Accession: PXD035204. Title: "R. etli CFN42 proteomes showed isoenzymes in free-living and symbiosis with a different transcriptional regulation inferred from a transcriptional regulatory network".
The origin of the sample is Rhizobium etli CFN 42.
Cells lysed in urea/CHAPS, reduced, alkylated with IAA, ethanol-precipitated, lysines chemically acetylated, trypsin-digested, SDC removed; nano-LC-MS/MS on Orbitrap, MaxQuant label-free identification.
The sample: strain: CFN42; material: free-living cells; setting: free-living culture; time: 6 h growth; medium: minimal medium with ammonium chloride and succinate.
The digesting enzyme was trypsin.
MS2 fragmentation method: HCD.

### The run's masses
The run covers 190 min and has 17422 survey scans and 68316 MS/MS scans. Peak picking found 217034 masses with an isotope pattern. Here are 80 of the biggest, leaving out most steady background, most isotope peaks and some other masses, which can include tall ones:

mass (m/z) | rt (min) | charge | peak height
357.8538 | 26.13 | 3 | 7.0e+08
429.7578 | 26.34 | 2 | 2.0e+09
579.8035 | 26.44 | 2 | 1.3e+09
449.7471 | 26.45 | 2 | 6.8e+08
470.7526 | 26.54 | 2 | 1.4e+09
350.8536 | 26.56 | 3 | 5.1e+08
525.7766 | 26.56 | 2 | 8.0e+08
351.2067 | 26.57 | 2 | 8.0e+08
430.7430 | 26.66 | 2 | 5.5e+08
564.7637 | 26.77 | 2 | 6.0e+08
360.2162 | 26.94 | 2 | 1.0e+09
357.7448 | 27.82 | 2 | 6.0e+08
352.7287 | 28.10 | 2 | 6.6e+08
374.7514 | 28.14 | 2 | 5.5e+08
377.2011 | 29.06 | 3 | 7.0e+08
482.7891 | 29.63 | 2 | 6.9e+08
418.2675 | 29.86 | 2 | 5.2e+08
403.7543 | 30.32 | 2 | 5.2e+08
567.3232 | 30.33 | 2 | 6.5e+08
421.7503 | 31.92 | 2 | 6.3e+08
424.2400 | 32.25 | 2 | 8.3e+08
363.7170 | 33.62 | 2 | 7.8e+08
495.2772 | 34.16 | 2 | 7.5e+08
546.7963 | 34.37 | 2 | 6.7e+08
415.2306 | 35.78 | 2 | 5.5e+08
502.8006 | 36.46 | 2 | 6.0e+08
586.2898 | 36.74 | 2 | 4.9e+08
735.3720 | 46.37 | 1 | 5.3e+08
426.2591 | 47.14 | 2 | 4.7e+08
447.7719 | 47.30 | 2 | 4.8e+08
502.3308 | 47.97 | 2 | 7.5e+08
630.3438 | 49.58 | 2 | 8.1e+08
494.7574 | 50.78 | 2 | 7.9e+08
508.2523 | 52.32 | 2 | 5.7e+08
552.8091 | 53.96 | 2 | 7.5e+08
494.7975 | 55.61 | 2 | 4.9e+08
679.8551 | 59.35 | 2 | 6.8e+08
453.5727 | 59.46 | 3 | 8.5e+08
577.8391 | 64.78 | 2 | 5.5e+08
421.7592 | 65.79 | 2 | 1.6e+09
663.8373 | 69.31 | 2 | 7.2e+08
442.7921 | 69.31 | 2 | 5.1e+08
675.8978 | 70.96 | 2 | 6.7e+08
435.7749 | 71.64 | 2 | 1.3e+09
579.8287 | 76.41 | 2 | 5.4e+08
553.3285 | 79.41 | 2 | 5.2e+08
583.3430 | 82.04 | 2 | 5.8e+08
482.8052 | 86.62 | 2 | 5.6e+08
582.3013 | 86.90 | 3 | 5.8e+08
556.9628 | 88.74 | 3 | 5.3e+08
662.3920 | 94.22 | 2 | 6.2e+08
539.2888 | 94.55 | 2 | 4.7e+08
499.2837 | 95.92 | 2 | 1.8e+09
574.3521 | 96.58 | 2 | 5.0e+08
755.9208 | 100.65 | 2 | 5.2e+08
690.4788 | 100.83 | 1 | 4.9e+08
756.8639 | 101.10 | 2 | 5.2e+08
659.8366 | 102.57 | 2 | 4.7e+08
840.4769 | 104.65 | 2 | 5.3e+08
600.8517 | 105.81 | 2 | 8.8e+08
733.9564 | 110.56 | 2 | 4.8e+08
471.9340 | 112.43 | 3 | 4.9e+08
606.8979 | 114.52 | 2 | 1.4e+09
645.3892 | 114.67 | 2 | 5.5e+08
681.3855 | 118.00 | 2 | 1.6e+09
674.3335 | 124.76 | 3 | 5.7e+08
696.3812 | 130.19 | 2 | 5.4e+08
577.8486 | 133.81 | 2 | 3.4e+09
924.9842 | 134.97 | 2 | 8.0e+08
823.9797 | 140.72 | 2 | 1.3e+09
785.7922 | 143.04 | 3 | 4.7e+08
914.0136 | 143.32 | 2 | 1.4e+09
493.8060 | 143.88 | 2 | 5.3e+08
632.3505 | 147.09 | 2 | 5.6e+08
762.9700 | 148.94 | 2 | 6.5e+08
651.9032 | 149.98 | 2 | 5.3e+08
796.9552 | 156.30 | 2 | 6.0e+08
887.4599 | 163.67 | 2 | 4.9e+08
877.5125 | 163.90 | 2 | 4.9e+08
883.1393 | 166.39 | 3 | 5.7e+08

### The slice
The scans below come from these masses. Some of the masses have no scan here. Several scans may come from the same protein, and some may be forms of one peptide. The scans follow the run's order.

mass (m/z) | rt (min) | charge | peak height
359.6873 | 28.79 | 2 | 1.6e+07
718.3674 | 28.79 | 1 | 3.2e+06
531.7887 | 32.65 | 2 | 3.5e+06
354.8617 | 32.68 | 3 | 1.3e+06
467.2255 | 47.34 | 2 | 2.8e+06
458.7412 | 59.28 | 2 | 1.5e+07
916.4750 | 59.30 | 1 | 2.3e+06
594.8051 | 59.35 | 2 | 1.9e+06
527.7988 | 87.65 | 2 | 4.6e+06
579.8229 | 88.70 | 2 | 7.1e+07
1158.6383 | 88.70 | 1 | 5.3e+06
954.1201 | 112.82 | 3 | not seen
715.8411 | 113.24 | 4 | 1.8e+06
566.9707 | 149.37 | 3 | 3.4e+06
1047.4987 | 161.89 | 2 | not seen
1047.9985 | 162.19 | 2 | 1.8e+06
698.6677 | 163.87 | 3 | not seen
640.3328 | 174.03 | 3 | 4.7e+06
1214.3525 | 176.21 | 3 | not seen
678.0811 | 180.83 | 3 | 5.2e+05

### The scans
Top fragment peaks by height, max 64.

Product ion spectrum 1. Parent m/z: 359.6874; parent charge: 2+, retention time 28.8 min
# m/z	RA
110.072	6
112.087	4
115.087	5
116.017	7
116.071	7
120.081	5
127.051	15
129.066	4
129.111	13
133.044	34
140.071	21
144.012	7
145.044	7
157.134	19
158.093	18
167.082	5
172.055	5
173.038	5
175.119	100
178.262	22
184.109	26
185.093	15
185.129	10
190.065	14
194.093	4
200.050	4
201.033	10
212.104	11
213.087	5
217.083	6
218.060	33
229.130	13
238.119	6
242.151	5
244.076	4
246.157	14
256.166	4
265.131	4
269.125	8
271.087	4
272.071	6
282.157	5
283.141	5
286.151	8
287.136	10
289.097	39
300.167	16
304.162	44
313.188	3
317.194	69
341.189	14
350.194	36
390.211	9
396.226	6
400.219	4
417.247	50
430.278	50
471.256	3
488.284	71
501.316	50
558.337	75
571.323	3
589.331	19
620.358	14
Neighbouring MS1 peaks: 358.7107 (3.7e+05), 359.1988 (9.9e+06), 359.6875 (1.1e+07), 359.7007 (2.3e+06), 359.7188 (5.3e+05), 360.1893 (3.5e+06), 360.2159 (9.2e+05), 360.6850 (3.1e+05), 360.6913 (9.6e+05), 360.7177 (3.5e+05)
Peak annotations: 112.087 immonium R-17; 129.066 GA internal; 133.044 a1; 157.134 AI-28 internal; 158.093 y1-17; 175.119 y1; 185.129 AI internal; 190.065 a2; 200.050 b2-18; 218.060 b2; 229.130 y2-17; 242.151 GAI internal; 246.157 y2; 256.166 AIA internal; 271.087 b3-18; 289.097 b3; 300.167 y3-17; 313.188 GAIA internal; 317.194 y3; 430.278 y4; 501.316 y5; 558.337 y6
Best match: C[Carbamidomethyl]GAIAAR (confident)

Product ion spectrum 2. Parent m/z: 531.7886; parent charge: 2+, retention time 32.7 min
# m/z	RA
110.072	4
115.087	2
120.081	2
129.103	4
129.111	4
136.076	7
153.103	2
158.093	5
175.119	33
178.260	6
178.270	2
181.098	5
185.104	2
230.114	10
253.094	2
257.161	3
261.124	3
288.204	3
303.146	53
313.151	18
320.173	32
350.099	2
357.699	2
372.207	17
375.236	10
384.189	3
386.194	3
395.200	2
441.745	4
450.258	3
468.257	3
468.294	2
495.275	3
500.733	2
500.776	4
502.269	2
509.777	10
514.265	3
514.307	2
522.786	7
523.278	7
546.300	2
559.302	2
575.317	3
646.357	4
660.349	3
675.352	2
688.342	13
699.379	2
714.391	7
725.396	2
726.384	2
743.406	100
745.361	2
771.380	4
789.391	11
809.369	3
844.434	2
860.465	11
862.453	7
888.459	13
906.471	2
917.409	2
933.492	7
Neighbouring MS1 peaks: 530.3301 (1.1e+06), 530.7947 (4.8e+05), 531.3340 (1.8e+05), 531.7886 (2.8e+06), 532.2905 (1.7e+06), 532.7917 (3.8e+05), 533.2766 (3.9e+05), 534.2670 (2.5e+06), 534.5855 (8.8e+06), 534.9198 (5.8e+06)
Peak annotations: 136.076 immonium Y; 158.093 y1-17; 175.119 y1; 257.161 y2-17; 303.146 b2-17; 320.173 b2; 372.207 y7^2+; 375.236 y3; 386.194 b7-18^2+; 395.200 b7^2+; 441.745 y8-17^2+; 450.258 y8^2+; 522.786 p-18^2+; 523.278 p-17^2+; 559.302 b5; 575.317 y5; 646.357 y6; 660.349 a6; 688.342 b6; 725.396 y7-18; 726.384 y7-17; 743.406 y7; 771.380 b7-18; 789.391 b7; 860.465 a8; 888.459 b8
Best match: YRPAAETVR (confident)

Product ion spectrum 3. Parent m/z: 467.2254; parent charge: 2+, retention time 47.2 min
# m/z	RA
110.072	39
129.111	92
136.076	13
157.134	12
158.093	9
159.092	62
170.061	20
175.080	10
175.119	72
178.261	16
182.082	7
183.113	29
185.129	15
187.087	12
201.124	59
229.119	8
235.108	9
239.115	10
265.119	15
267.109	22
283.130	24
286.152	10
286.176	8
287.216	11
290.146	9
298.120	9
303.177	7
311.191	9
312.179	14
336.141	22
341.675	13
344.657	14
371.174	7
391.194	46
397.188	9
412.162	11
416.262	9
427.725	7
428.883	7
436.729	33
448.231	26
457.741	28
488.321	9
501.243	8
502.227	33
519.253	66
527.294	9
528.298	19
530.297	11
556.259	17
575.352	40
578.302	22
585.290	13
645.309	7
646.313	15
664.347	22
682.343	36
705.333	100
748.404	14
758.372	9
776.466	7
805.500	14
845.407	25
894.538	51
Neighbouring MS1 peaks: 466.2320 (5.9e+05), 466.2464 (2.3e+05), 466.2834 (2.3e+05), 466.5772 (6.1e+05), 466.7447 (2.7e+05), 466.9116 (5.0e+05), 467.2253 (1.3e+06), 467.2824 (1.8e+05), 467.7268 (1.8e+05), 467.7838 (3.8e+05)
Peak annotations: 158.093 y1-17; 159.092 immonium W; 175.119 y1; 201.124 a2; 229.119 b2; 290.146 y2; 344.657 y5-17^2+; 391.194 y3; 397.188 b3-18; 501.243 y4-18; 502.227 y4-17; 519.253 y4; 705.333 y5
Best match: EVWQTDR (confident)

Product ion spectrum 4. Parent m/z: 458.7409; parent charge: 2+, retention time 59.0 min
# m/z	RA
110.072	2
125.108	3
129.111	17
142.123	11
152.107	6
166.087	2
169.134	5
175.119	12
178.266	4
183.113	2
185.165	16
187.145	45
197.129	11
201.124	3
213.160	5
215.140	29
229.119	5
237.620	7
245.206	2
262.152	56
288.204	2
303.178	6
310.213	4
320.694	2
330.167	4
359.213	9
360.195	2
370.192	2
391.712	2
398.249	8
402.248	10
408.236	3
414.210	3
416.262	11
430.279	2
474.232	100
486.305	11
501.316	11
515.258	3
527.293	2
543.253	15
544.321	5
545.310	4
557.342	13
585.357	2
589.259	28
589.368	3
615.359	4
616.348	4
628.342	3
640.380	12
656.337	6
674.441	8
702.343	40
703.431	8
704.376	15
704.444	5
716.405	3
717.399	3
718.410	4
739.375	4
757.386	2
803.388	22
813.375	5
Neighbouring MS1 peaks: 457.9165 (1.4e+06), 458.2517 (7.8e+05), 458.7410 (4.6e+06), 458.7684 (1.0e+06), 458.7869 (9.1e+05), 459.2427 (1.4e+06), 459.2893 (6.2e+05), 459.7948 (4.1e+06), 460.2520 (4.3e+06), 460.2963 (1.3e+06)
Peak annotations: 175.119 y1; 187.145 a2; 197.129 b2-18; 201.124 ID-28 internal; 215.140 b2; 229.119 ID internal; 237.620 y4^2+; 262.152 y2; 310.213 b3-18; 330.167 TID internal; 474.232 y4; 589.259 y5; 702.343 y6; 803.388 y7
Best match: LTIDPDSR (confident)

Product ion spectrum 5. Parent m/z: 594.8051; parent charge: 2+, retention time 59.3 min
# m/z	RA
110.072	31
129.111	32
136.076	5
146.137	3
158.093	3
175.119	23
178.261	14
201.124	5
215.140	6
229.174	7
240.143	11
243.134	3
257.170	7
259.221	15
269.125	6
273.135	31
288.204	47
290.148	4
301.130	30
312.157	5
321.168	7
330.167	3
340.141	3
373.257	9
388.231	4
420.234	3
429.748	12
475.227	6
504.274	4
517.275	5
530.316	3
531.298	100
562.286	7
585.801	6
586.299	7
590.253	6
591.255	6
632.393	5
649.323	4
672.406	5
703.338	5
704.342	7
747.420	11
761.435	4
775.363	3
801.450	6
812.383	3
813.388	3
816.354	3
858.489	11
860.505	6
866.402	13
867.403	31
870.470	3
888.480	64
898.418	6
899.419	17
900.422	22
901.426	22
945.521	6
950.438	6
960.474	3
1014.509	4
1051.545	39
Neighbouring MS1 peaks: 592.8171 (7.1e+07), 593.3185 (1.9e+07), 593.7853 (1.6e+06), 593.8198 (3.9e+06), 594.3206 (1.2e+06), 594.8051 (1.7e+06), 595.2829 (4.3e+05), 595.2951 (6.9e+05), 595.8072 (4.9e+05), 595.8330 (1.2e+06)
Peak annotations: 110.072 immonium H; 136.076 immonium Y; 158.093 y1-17; 175.119 y1; 273.135 a2; 301.130 b2; 373.257 y3; 517.275 y9-18^2+; 585.801 p-18^2+; 586.299 p-18^2+ isotope; 672.406 y6; 801.450 y7; 816.354 b7; 870.470 y8-18; 888.480 y8; 1051.545 y9
Best match: HYSEAIDVVR (confident)

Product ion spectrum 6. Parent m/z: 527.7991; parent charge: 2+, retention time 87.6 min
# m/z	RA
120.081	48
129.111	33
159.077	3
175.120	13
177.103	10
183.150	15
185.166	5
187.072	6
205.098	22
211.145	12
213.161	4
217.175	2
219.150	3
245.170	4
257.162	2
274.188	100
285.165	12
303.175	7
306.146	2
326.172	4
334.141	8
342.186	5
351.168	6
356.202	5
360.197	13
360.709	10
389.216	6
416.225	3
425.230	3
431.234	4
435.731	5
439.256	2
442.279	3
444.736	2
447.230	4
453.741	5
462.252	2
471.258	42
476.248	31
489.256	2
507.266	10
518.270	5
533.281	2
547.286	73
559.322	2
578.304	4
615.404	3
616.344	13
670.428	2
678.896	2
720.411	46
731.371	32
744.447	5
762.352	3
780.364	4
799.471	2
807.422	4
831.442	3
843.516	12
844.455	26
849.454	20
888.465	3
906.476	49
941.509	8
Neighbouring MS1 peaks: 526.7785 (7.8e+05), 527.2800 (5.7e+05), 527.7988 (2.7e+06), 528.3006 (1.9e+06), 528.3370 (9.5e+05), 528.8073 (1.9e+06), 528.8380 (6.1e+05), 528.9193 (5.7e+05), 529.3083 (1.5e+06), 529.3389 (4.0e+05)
Peak annotations: 175.120 y1; 183.150 a2; 211.145 b2; 257.162 y2-17; 274.188 y2; 326.172 PLD internal; 439.256 b4; 462.252 y9-18^2+; 471.258 y9^2+; 559.322 y5; 616.344 y6; 731.371 y7; 844.455 y8; 941.509 y9
Best match: LPLDGGEVVR (confident)

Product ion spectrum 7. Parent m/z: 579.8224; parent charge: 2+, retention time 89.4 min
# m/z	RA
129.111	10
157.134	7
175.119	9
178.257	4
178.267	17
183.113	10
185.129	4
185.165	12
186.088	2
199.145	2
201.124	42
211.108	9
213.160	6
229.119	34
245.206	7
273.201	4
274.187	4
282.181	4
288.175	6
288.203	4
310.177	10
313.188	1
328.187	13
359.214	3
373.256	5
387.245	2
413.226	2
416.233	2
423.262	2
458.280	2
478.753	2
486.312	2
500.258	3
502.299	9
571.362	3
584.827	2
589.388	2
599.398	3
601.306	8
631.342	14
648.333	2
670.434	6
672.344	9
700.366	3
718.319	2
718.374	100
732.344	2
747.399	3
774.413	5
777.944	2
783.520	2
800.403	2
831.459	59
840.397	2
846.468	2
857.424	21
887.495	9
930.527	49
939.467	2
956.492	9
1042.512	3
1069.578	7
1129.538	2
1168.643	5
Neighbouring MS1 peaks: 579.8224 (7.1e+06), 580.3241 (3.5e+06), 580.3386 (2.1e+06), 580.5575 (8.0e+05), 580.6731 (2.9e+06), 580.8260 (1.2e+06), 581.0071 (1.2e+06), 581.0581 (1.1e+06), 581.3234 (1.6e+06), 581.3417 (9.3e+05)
Peak annotations: 175.119 y1; 185.165 VI-28 internal; 199.145 VV internal; 201.124 a2; 211.108 b2-18; 213.160 VI internal; 229.119 b2; 274.187 y2; 310.177 b3-18; 328.187 b3; 373.256 y3; 416.233 y7^2+; 423.262 b4-18; 502.299 y4; 631.342 y5; 700.366 y6-18; 718.374 y6; 831.459 y7; 930.527 y8
Best match: EVVISEEVVR (confident)

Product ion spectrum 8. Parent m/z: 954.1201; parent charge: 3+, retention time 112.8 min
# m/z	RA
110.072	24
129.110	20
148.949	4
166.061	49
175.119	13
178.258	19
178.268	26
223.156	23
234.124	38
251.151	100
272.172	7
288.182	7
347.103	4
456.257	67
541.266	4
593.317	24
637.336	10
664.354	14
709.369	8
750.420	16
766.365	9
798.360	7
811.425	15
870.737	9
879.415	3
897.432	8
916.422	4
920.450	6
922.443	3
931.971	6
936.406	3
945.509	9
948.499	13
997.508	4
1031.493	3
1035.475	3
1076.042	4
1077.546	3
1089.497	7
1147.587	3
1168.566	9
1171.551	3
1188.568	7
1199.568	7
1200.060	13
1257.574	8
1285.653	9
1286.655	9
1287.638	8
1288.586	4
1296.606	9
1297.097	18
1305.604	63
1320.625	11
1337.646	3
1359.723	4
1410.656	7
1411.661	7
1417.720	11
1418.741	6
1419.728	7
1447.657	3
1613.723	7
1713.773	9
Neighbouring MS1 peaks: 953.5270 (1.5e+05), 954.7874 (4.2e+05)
Peak annotations: 110.072 immonium H; 175.119 y1; 223.156 a2; 251.151 b2; 272.172 y2; 456.257 y4; 541.266 PDGTGL internal; 593.317 y5; 664.354 y6; 798.360 y14-17^2+; 811.425 y7; 870.737 y24^3+; 916.422 y25^3+; 920.450 b9; 997.508 y8; 1035.475 y18^2+; 1147.587 b11; 1168.566 y10; 1199.568 y22^2+; 1200.060 y22^2+ isotope; 1297.097 y24-17^2+; 1305.604 y24^2+; 1713.773 y15
Best match: IHPDGTGLEQVTSDNQGNWFAHPSPR (confident)

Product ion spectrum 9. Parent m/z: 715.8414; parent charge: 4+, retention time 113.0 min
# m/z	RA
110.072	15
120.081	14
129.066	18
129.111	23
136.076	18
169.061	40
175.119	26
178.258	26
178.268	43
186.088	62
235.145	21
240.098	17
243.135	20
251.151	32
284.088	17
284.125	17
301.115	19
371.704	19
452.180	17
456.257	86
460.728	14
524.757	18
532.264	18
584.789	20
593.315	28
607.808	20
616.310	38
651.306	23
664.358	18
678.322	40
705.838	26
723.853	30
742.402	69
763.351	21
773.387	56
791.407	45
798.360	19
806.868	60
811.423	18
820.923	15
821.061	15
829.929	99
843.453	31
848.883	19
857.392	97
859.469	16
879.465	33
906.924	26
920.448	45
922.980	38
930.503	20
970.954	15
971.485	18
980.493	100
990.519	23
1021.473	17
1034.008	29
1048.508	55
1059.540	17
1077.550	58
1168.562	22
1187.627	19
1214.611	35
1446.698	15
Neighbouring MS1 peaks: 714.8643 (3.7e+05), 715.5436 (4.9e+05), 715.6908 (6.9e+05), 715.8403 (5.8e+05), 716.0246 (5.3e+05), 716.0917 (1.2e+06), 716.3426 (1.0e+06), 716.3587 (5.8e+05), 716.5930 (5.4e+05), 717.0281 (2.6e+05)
The same neutral mass as scan 8, at another charge and at about the same time. Recurring here: that scan's b2, b9, y1, y4, y5, y6, y7 and y10.
Peak annotations: 110.072 immonium H; 120.081 immonium F; 175.119 y1; 243.135 LE internal; 251.151 b2; 456.257 y4; 460.728 b9^2+; 524.757 b10^2+; 584.789 y10^2+; 593.315 y5; 664.358 y6; 678.322 b7; 705.838 y12^2+; 763.351 y13^2+; 791.407 b8; 798.360 y14-17^2+; 806.868 y14^2+; 811.423 y7; 848.883 y15-17^2+; 857.392 y15^2+; 906.924 y16^2+; 920.448 b9; 970.954 y17^2+; 1048.508 b10; 1168.562 y10
Best match: IHPDGTGLEQVTSDNQGNWFAHPSPR (confident)
Probably mixed in: GQDSVIVTMHSFTPIYHGR [z=3] - 186.088 b2; 301.115 b3; 532.264 y4; 742.402 y6; 843.453 y7; 990.519 y8; 1077.550 y9; 1214.611 y10; 1446.698 y12

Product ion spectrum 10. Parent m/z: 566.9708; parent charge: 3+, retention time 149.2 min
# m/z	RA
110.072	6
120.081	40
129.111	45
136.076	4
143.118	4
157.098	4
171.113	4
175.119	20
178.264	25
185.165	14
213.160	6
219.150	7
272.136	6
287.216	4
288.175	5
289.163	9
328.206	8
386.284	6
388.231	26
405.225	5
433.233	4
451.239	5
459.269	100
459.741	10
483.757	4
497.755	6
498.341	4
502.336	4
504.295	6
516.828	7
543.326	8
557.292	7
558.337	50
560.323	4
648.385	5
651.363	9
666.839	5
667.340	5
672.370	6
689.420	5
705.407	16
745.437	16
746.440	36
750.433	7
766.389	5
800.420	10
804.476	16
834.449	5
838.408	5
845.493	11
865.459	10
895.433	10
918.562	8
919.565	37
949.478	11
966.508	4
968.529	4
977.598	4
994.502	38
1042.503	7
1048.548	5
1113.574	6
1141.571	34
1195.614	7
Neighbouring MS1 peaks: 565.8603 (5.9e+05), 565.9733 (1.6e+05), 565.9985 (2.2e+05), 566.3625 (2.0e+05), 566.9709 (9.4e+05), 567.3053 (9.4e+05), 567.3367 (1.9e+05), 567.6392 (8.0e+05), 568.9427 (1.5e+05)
Peak annotations: 110.072 immonium H; 120.081 immonium F; 143.118 VA-28 internal; 157.098 b2; 171.113 VA internal; 175.119 y1; 272.136 y2-17; 289.163 y2; 388.231 y3; 405.225 GPLH internal; 433.233 b8^2+; 459.269 y4; 497.755 b9^2+; 504.295 b5; 558.337 y5; 651.363 b6; 666.839 y11^2+; 667.340 y11^2+ isotope; 705.407 y6; 750.433 b7; 800.420 y14^2+; 834.449 y7; 865.459 b8; 949.478 y8; 966.508 a9; 994.502 b9; 1048.548 y9; 1113.574 a10; 1141.571 b10; 1195.614 y10
Best match: VGPLHFVDEFVAVNR (confident)

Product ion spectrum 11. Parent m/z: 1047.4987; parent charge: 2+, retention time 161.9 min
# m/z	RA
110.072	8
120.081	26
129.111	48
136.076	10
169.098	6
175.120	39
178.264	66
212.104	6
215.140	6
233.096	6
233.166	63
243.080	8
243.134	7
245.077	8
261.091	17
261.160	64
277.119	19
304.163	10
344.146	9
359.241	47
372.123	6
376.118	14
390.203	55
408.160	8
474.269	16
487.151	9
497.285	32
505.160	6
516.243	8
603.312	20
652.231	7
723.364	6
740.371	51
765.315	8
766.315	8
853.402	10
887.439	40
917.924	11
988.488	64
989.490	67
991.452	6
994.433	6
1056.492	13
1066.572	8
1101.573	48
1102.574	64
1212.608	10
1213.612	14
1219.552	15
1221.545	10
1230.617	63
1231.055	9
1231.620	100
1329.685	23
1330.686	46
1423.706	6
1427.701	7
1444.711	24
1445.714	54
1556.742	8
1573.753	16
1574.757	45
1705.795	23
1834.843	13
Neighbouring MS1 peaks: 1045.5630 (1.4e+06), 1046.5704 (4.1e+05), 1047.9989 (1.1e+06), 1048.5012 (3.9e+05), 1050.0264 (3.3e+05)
Peak annotations: 110.072 immonium H; 120.081 immonium F; 175.120 y1; 215.140 LT internal; 233.096 EM-28 internal; 233.166 a2; 243.080 EM-18 internal; 243.134 EL internal; 245.077 ED internal; 261.091 EM internal; 261.160 b2; 277.119 FE internal; 344.146 EDV internal; 359.241 y3; 376.118 MED internal; 390.203 b3; 408.160 FEM internal; 474.269 y4; 505.160 EMED internal; 603.312 y5; 740.371 y6; 765.315 b6; 887.439 y7; 988.488 y8; 989.490 y8 isotope; 1101.573 y9; 1102.574 y9 isotope; 1212.608 y10-18; 1213.612 y10-18 isotope; 1230.617 y10; 1329.685 y11; 1444.711 y12; 1573.753 y13
Best match: LFEMEDVELTFHEDALR (confident)

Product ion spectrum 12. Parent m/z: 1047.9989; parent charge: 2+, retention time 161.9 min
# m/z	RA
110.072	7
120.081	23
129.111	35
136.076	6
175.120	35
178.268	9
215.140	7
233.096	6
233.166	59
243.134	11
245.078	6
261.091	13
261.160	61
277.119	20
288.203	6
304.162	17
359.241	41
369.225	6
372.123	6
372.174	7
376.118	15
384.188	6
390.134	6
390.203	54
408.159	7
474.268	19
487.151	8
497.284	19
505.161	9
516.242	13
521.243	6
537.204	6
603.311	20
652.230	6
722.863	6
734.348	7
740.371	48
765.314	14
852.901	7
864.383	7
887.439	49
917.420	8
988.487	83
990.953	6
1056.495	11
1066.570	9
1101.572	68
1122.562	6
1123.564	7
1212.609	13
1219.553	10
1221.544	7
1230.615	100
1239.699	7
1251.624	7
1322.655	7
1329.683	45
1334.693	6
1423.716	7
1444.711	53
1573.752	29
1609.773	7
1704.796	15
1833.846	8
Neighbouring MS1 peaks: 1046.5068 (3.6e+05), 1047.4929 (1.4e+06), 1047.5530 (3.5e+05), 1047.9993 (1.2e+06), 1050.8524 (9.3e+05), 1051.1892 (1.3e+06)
Peak annotations: 110.072 immonium H; 120.081 immonium F; 175.120 y1; 215.140 LT internal; 233.096 EM-28 internal; 233.166 a2; 243.134 EL internal; 245.078 ED internal; 261.091 EM internal; 261.160 b2; 277.119 FE internal; 288.203 y2; 359.241 y3; 372.123 EME-18 internal; 376.118 MED internal; 390.134 EME internal; 390.203 b3; 408.159 FEM internal; 474.268 y4; 505.161 EMED internal; 521.243 b4; 537.204 FEME internal; 603.311 y5; 722.863 y12^2+; 740.371 y6; 765.314 b6; 852.901 y14^2+; 864.383 b7; 887.439 y7; 917.420 y15^2+; 988.487 y8; 990.953 y16^2+; 1101.572 y9; 1212.609 y10-18; 1230.615 y10; 1329.683 y11; 1444.711 y12; 1573.752 y13; 1704.796 y14; 1833.846 y15
Best match: LFEMEDVELTFHEDALR selected as M+1 (confident)

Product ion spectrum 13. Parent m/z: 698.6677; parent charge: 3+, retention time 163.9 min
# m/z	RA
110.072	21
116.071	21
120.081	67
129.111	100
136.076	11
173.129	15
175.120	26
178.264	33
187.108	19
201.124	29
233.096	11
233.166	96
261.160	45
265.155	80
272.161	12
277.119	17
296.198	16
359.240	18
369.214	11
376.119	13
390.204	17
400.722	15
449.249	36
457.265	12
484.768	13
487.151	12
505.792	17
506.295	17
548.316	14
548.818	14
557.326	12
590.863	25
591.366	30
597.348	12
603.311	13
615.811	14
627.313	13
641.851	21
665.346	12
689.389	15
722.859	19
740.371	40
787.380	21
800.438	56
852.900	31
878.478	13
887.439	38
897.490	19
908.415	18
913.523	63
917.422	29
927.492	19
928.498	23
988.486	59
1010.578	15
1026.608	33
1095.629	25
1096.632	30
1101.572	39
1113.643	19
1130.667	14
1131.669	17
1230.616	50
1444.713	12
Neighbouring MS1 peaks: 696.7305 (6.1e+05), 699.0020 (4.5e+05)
Same neutral mass as scan 11, in a different charge state, but 2 min later. Recurring here: scan 11's y3, y5, y6, y7, y8, y9, y10 and y12.
Peak annotations: 110.072 immonium H; 120.081 immonium F; 175.120 y1; 233.166 a2; 261.160 b2; 277.119 FE internal; 359.240 y3; 376.119 MED internal; 390.204 b3; 603.311 y5; 615.811 y10^2+; 665.346 y11^2+; 722.859 y12^2+; 740.371 y6; 787.380 y13^2+; 852.900 y14^2+; 887.439 y7; 908.415 y15-18^2+; 917.422 y15^2+; 988.486 y8; 1101.572 y9; 1230.616 y10; 1444.713 y12
Best match: LFEMEDVELTFHEDALR (confident)

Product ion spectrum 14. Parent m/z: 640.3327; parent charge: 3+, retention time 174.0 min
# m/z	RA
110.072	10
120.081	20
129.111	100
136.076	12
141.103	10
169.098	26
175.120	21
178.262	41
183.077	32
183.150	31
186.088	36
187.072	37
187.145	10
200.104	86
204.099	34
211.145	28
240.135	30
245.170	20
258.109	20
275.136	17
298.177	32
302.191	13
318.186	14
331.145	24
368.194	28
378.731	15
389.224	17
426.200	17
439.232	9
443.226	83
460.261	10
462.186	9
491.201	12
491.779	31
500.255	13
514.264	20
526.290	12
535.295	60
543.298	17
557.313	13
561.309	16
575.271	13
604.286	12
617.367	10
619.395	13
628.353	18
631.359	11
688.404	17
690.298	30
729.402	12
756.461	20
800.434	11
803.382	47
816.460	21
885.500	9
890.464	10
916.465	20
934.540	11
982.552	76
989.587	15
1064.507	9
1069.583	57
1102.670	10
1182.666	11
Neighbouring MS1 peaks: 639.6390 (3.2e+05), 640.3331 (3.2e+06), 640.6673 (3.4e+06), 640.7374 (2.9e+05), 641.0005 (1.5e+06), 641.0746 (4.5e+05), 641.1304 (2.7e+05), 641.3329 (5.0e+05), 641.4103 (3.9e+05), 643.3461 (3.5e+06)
Peak annotations: -
Best match: no reliable match

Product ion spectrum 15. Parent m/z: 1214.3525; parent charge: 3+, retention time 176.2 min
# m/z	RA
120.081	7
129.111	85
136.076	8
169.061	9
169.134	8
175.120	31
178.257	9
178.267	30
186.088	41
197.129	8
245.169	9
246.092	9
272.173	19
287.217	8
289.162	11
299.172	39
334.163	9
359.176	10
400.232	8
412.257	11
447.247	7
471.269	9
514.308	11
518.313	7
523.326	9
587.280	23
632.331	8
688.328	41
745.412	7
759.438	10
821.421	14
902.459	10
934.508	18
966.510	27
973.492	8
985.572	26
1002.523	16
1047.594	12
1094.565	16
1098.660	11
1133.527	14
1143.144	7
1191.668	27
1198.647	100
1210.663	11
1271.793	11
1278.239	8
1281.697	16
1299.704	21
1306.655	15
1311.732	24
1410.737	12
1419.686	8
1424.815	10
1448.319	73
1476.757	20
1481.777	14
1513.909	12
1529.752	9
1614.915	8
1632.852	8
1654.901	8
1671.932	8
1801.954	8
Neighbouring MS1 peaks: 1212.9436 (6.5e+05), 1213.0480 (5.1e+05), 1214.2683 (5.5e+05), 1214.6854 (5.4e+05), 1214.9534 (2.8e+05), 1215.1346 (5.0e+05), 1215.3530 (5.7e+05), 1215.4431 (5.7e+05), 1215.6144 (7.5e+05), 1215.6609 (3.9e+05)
Peak annotations: -
Best match: unidentified

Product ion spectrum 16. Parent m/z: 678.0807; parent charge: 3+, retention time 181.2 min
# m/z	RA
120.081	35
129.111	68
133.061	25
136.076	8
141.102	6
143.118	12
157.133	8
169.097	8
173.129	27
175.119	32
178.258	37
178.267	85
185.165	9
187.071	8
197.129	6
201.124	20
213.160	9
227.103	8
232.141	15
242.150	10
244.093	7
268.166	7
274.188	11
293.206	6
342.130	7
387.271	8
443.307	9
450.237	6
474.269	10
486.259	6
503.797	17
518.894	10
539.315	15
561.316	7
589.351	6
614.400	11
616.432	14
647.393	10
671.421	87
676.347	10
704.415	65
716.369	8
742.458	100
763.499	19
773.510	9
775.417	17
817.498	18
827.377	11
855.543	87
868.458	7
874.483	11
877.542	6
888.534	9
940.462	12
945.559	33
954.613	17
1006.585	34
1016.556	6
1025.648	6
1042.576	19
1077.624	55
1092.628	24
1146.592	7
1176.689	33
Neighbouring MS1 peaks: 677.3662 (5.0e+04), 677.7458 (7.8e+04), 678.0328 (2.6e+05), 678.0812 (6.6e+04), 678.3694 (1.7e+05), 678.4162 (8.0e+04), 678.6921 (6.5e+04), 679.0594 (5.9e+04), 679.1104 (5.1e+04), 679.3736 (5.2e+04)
Peak annotations: -
Best match: unidentified

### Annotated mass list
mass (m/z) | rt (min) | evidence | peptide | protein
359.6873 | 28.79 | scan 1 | C[Carbamidomethyl]GAIAAR | purQ
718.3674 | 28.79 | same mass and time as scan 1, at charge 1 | C[Carbamidomethyl]GAIAAR | purQ
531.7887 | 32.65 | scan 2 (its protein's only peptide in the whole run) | YRPAAETVR | lyc (rests on one peptide)
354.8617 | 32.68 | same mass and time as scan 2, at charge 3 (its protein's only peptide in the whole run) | YRPAAETVR | lyc (rests on one peptide)
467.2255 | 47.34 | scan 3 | EVWQTDR | Periplasmic component of the Tol biopolymer transport system (Q2K7N6)
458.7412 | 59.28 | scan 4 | LTIDPDSR | Hypothetical conserved protein (Q2K447)
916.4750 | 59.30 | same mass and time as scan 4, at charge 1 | LTIDPDSR | Hypothetical conserved protein (Q2K447)
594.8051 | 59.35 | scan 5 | HYSEAIDVVR | exoU
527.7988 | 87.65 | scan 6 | LPLDGGEVVR | Periplasmic component of the Tol biopolymer transport system (Q2K7N6)
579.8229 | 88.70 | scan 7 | EVVISEEVVR | clpX
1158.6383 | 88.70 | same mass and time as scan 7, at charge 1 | EVVISEEVVR | clpX
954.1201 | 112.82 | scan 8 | IHPDGTGLEQVTSDNQGNWFAHPSPR | Periplasmic component of the Tol biopolymer transport system (Q2K7N6)
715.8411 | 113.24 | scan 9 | IHPDGTGLEQVTSDNQGNWFAHPSPR | Periplasmic component of the Tol biopolymer transport system (Q2K7N6)
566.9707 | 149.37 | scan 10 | VGPLHFVDEFVAVNR | exoU
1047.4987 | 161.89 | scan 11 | LFEMEDVELTFHEDALR | clpX
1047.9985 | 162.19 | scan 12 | LFEMEDVELTFHEDALR selected as M+1 | clpX
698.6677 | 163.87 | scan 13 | LFEMEDVELTFHEDALR | clpX
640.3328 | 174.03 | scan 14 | unassigned | -
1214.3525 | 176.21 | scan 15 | unassigned | -
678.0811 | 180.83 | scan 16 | unassigned | -

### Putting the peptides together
- Scans 3, 6, 8 and 9: 3 peptides of Periplasmic component of the Tol biopolymer transport system (RHE_CH02370, Q2K7N6). These scans cover residues 17-23, 48-57 and 182-207 of its 275 residues.
- Scans 5 and 10: 2 peptides of UDP-hexose transferase protein (exoU, Q2KC58). These scans cover residues 185-199 and 213-222 of its 247 residues.
- Scans 7, 11, 12 and 13: 2 peptides of ATP-dependent Clp protease ATP-binding subunit ClpX (clpX, Q2K9U6). These scans cover residues 340-356 and 395-404 of its 425 residues.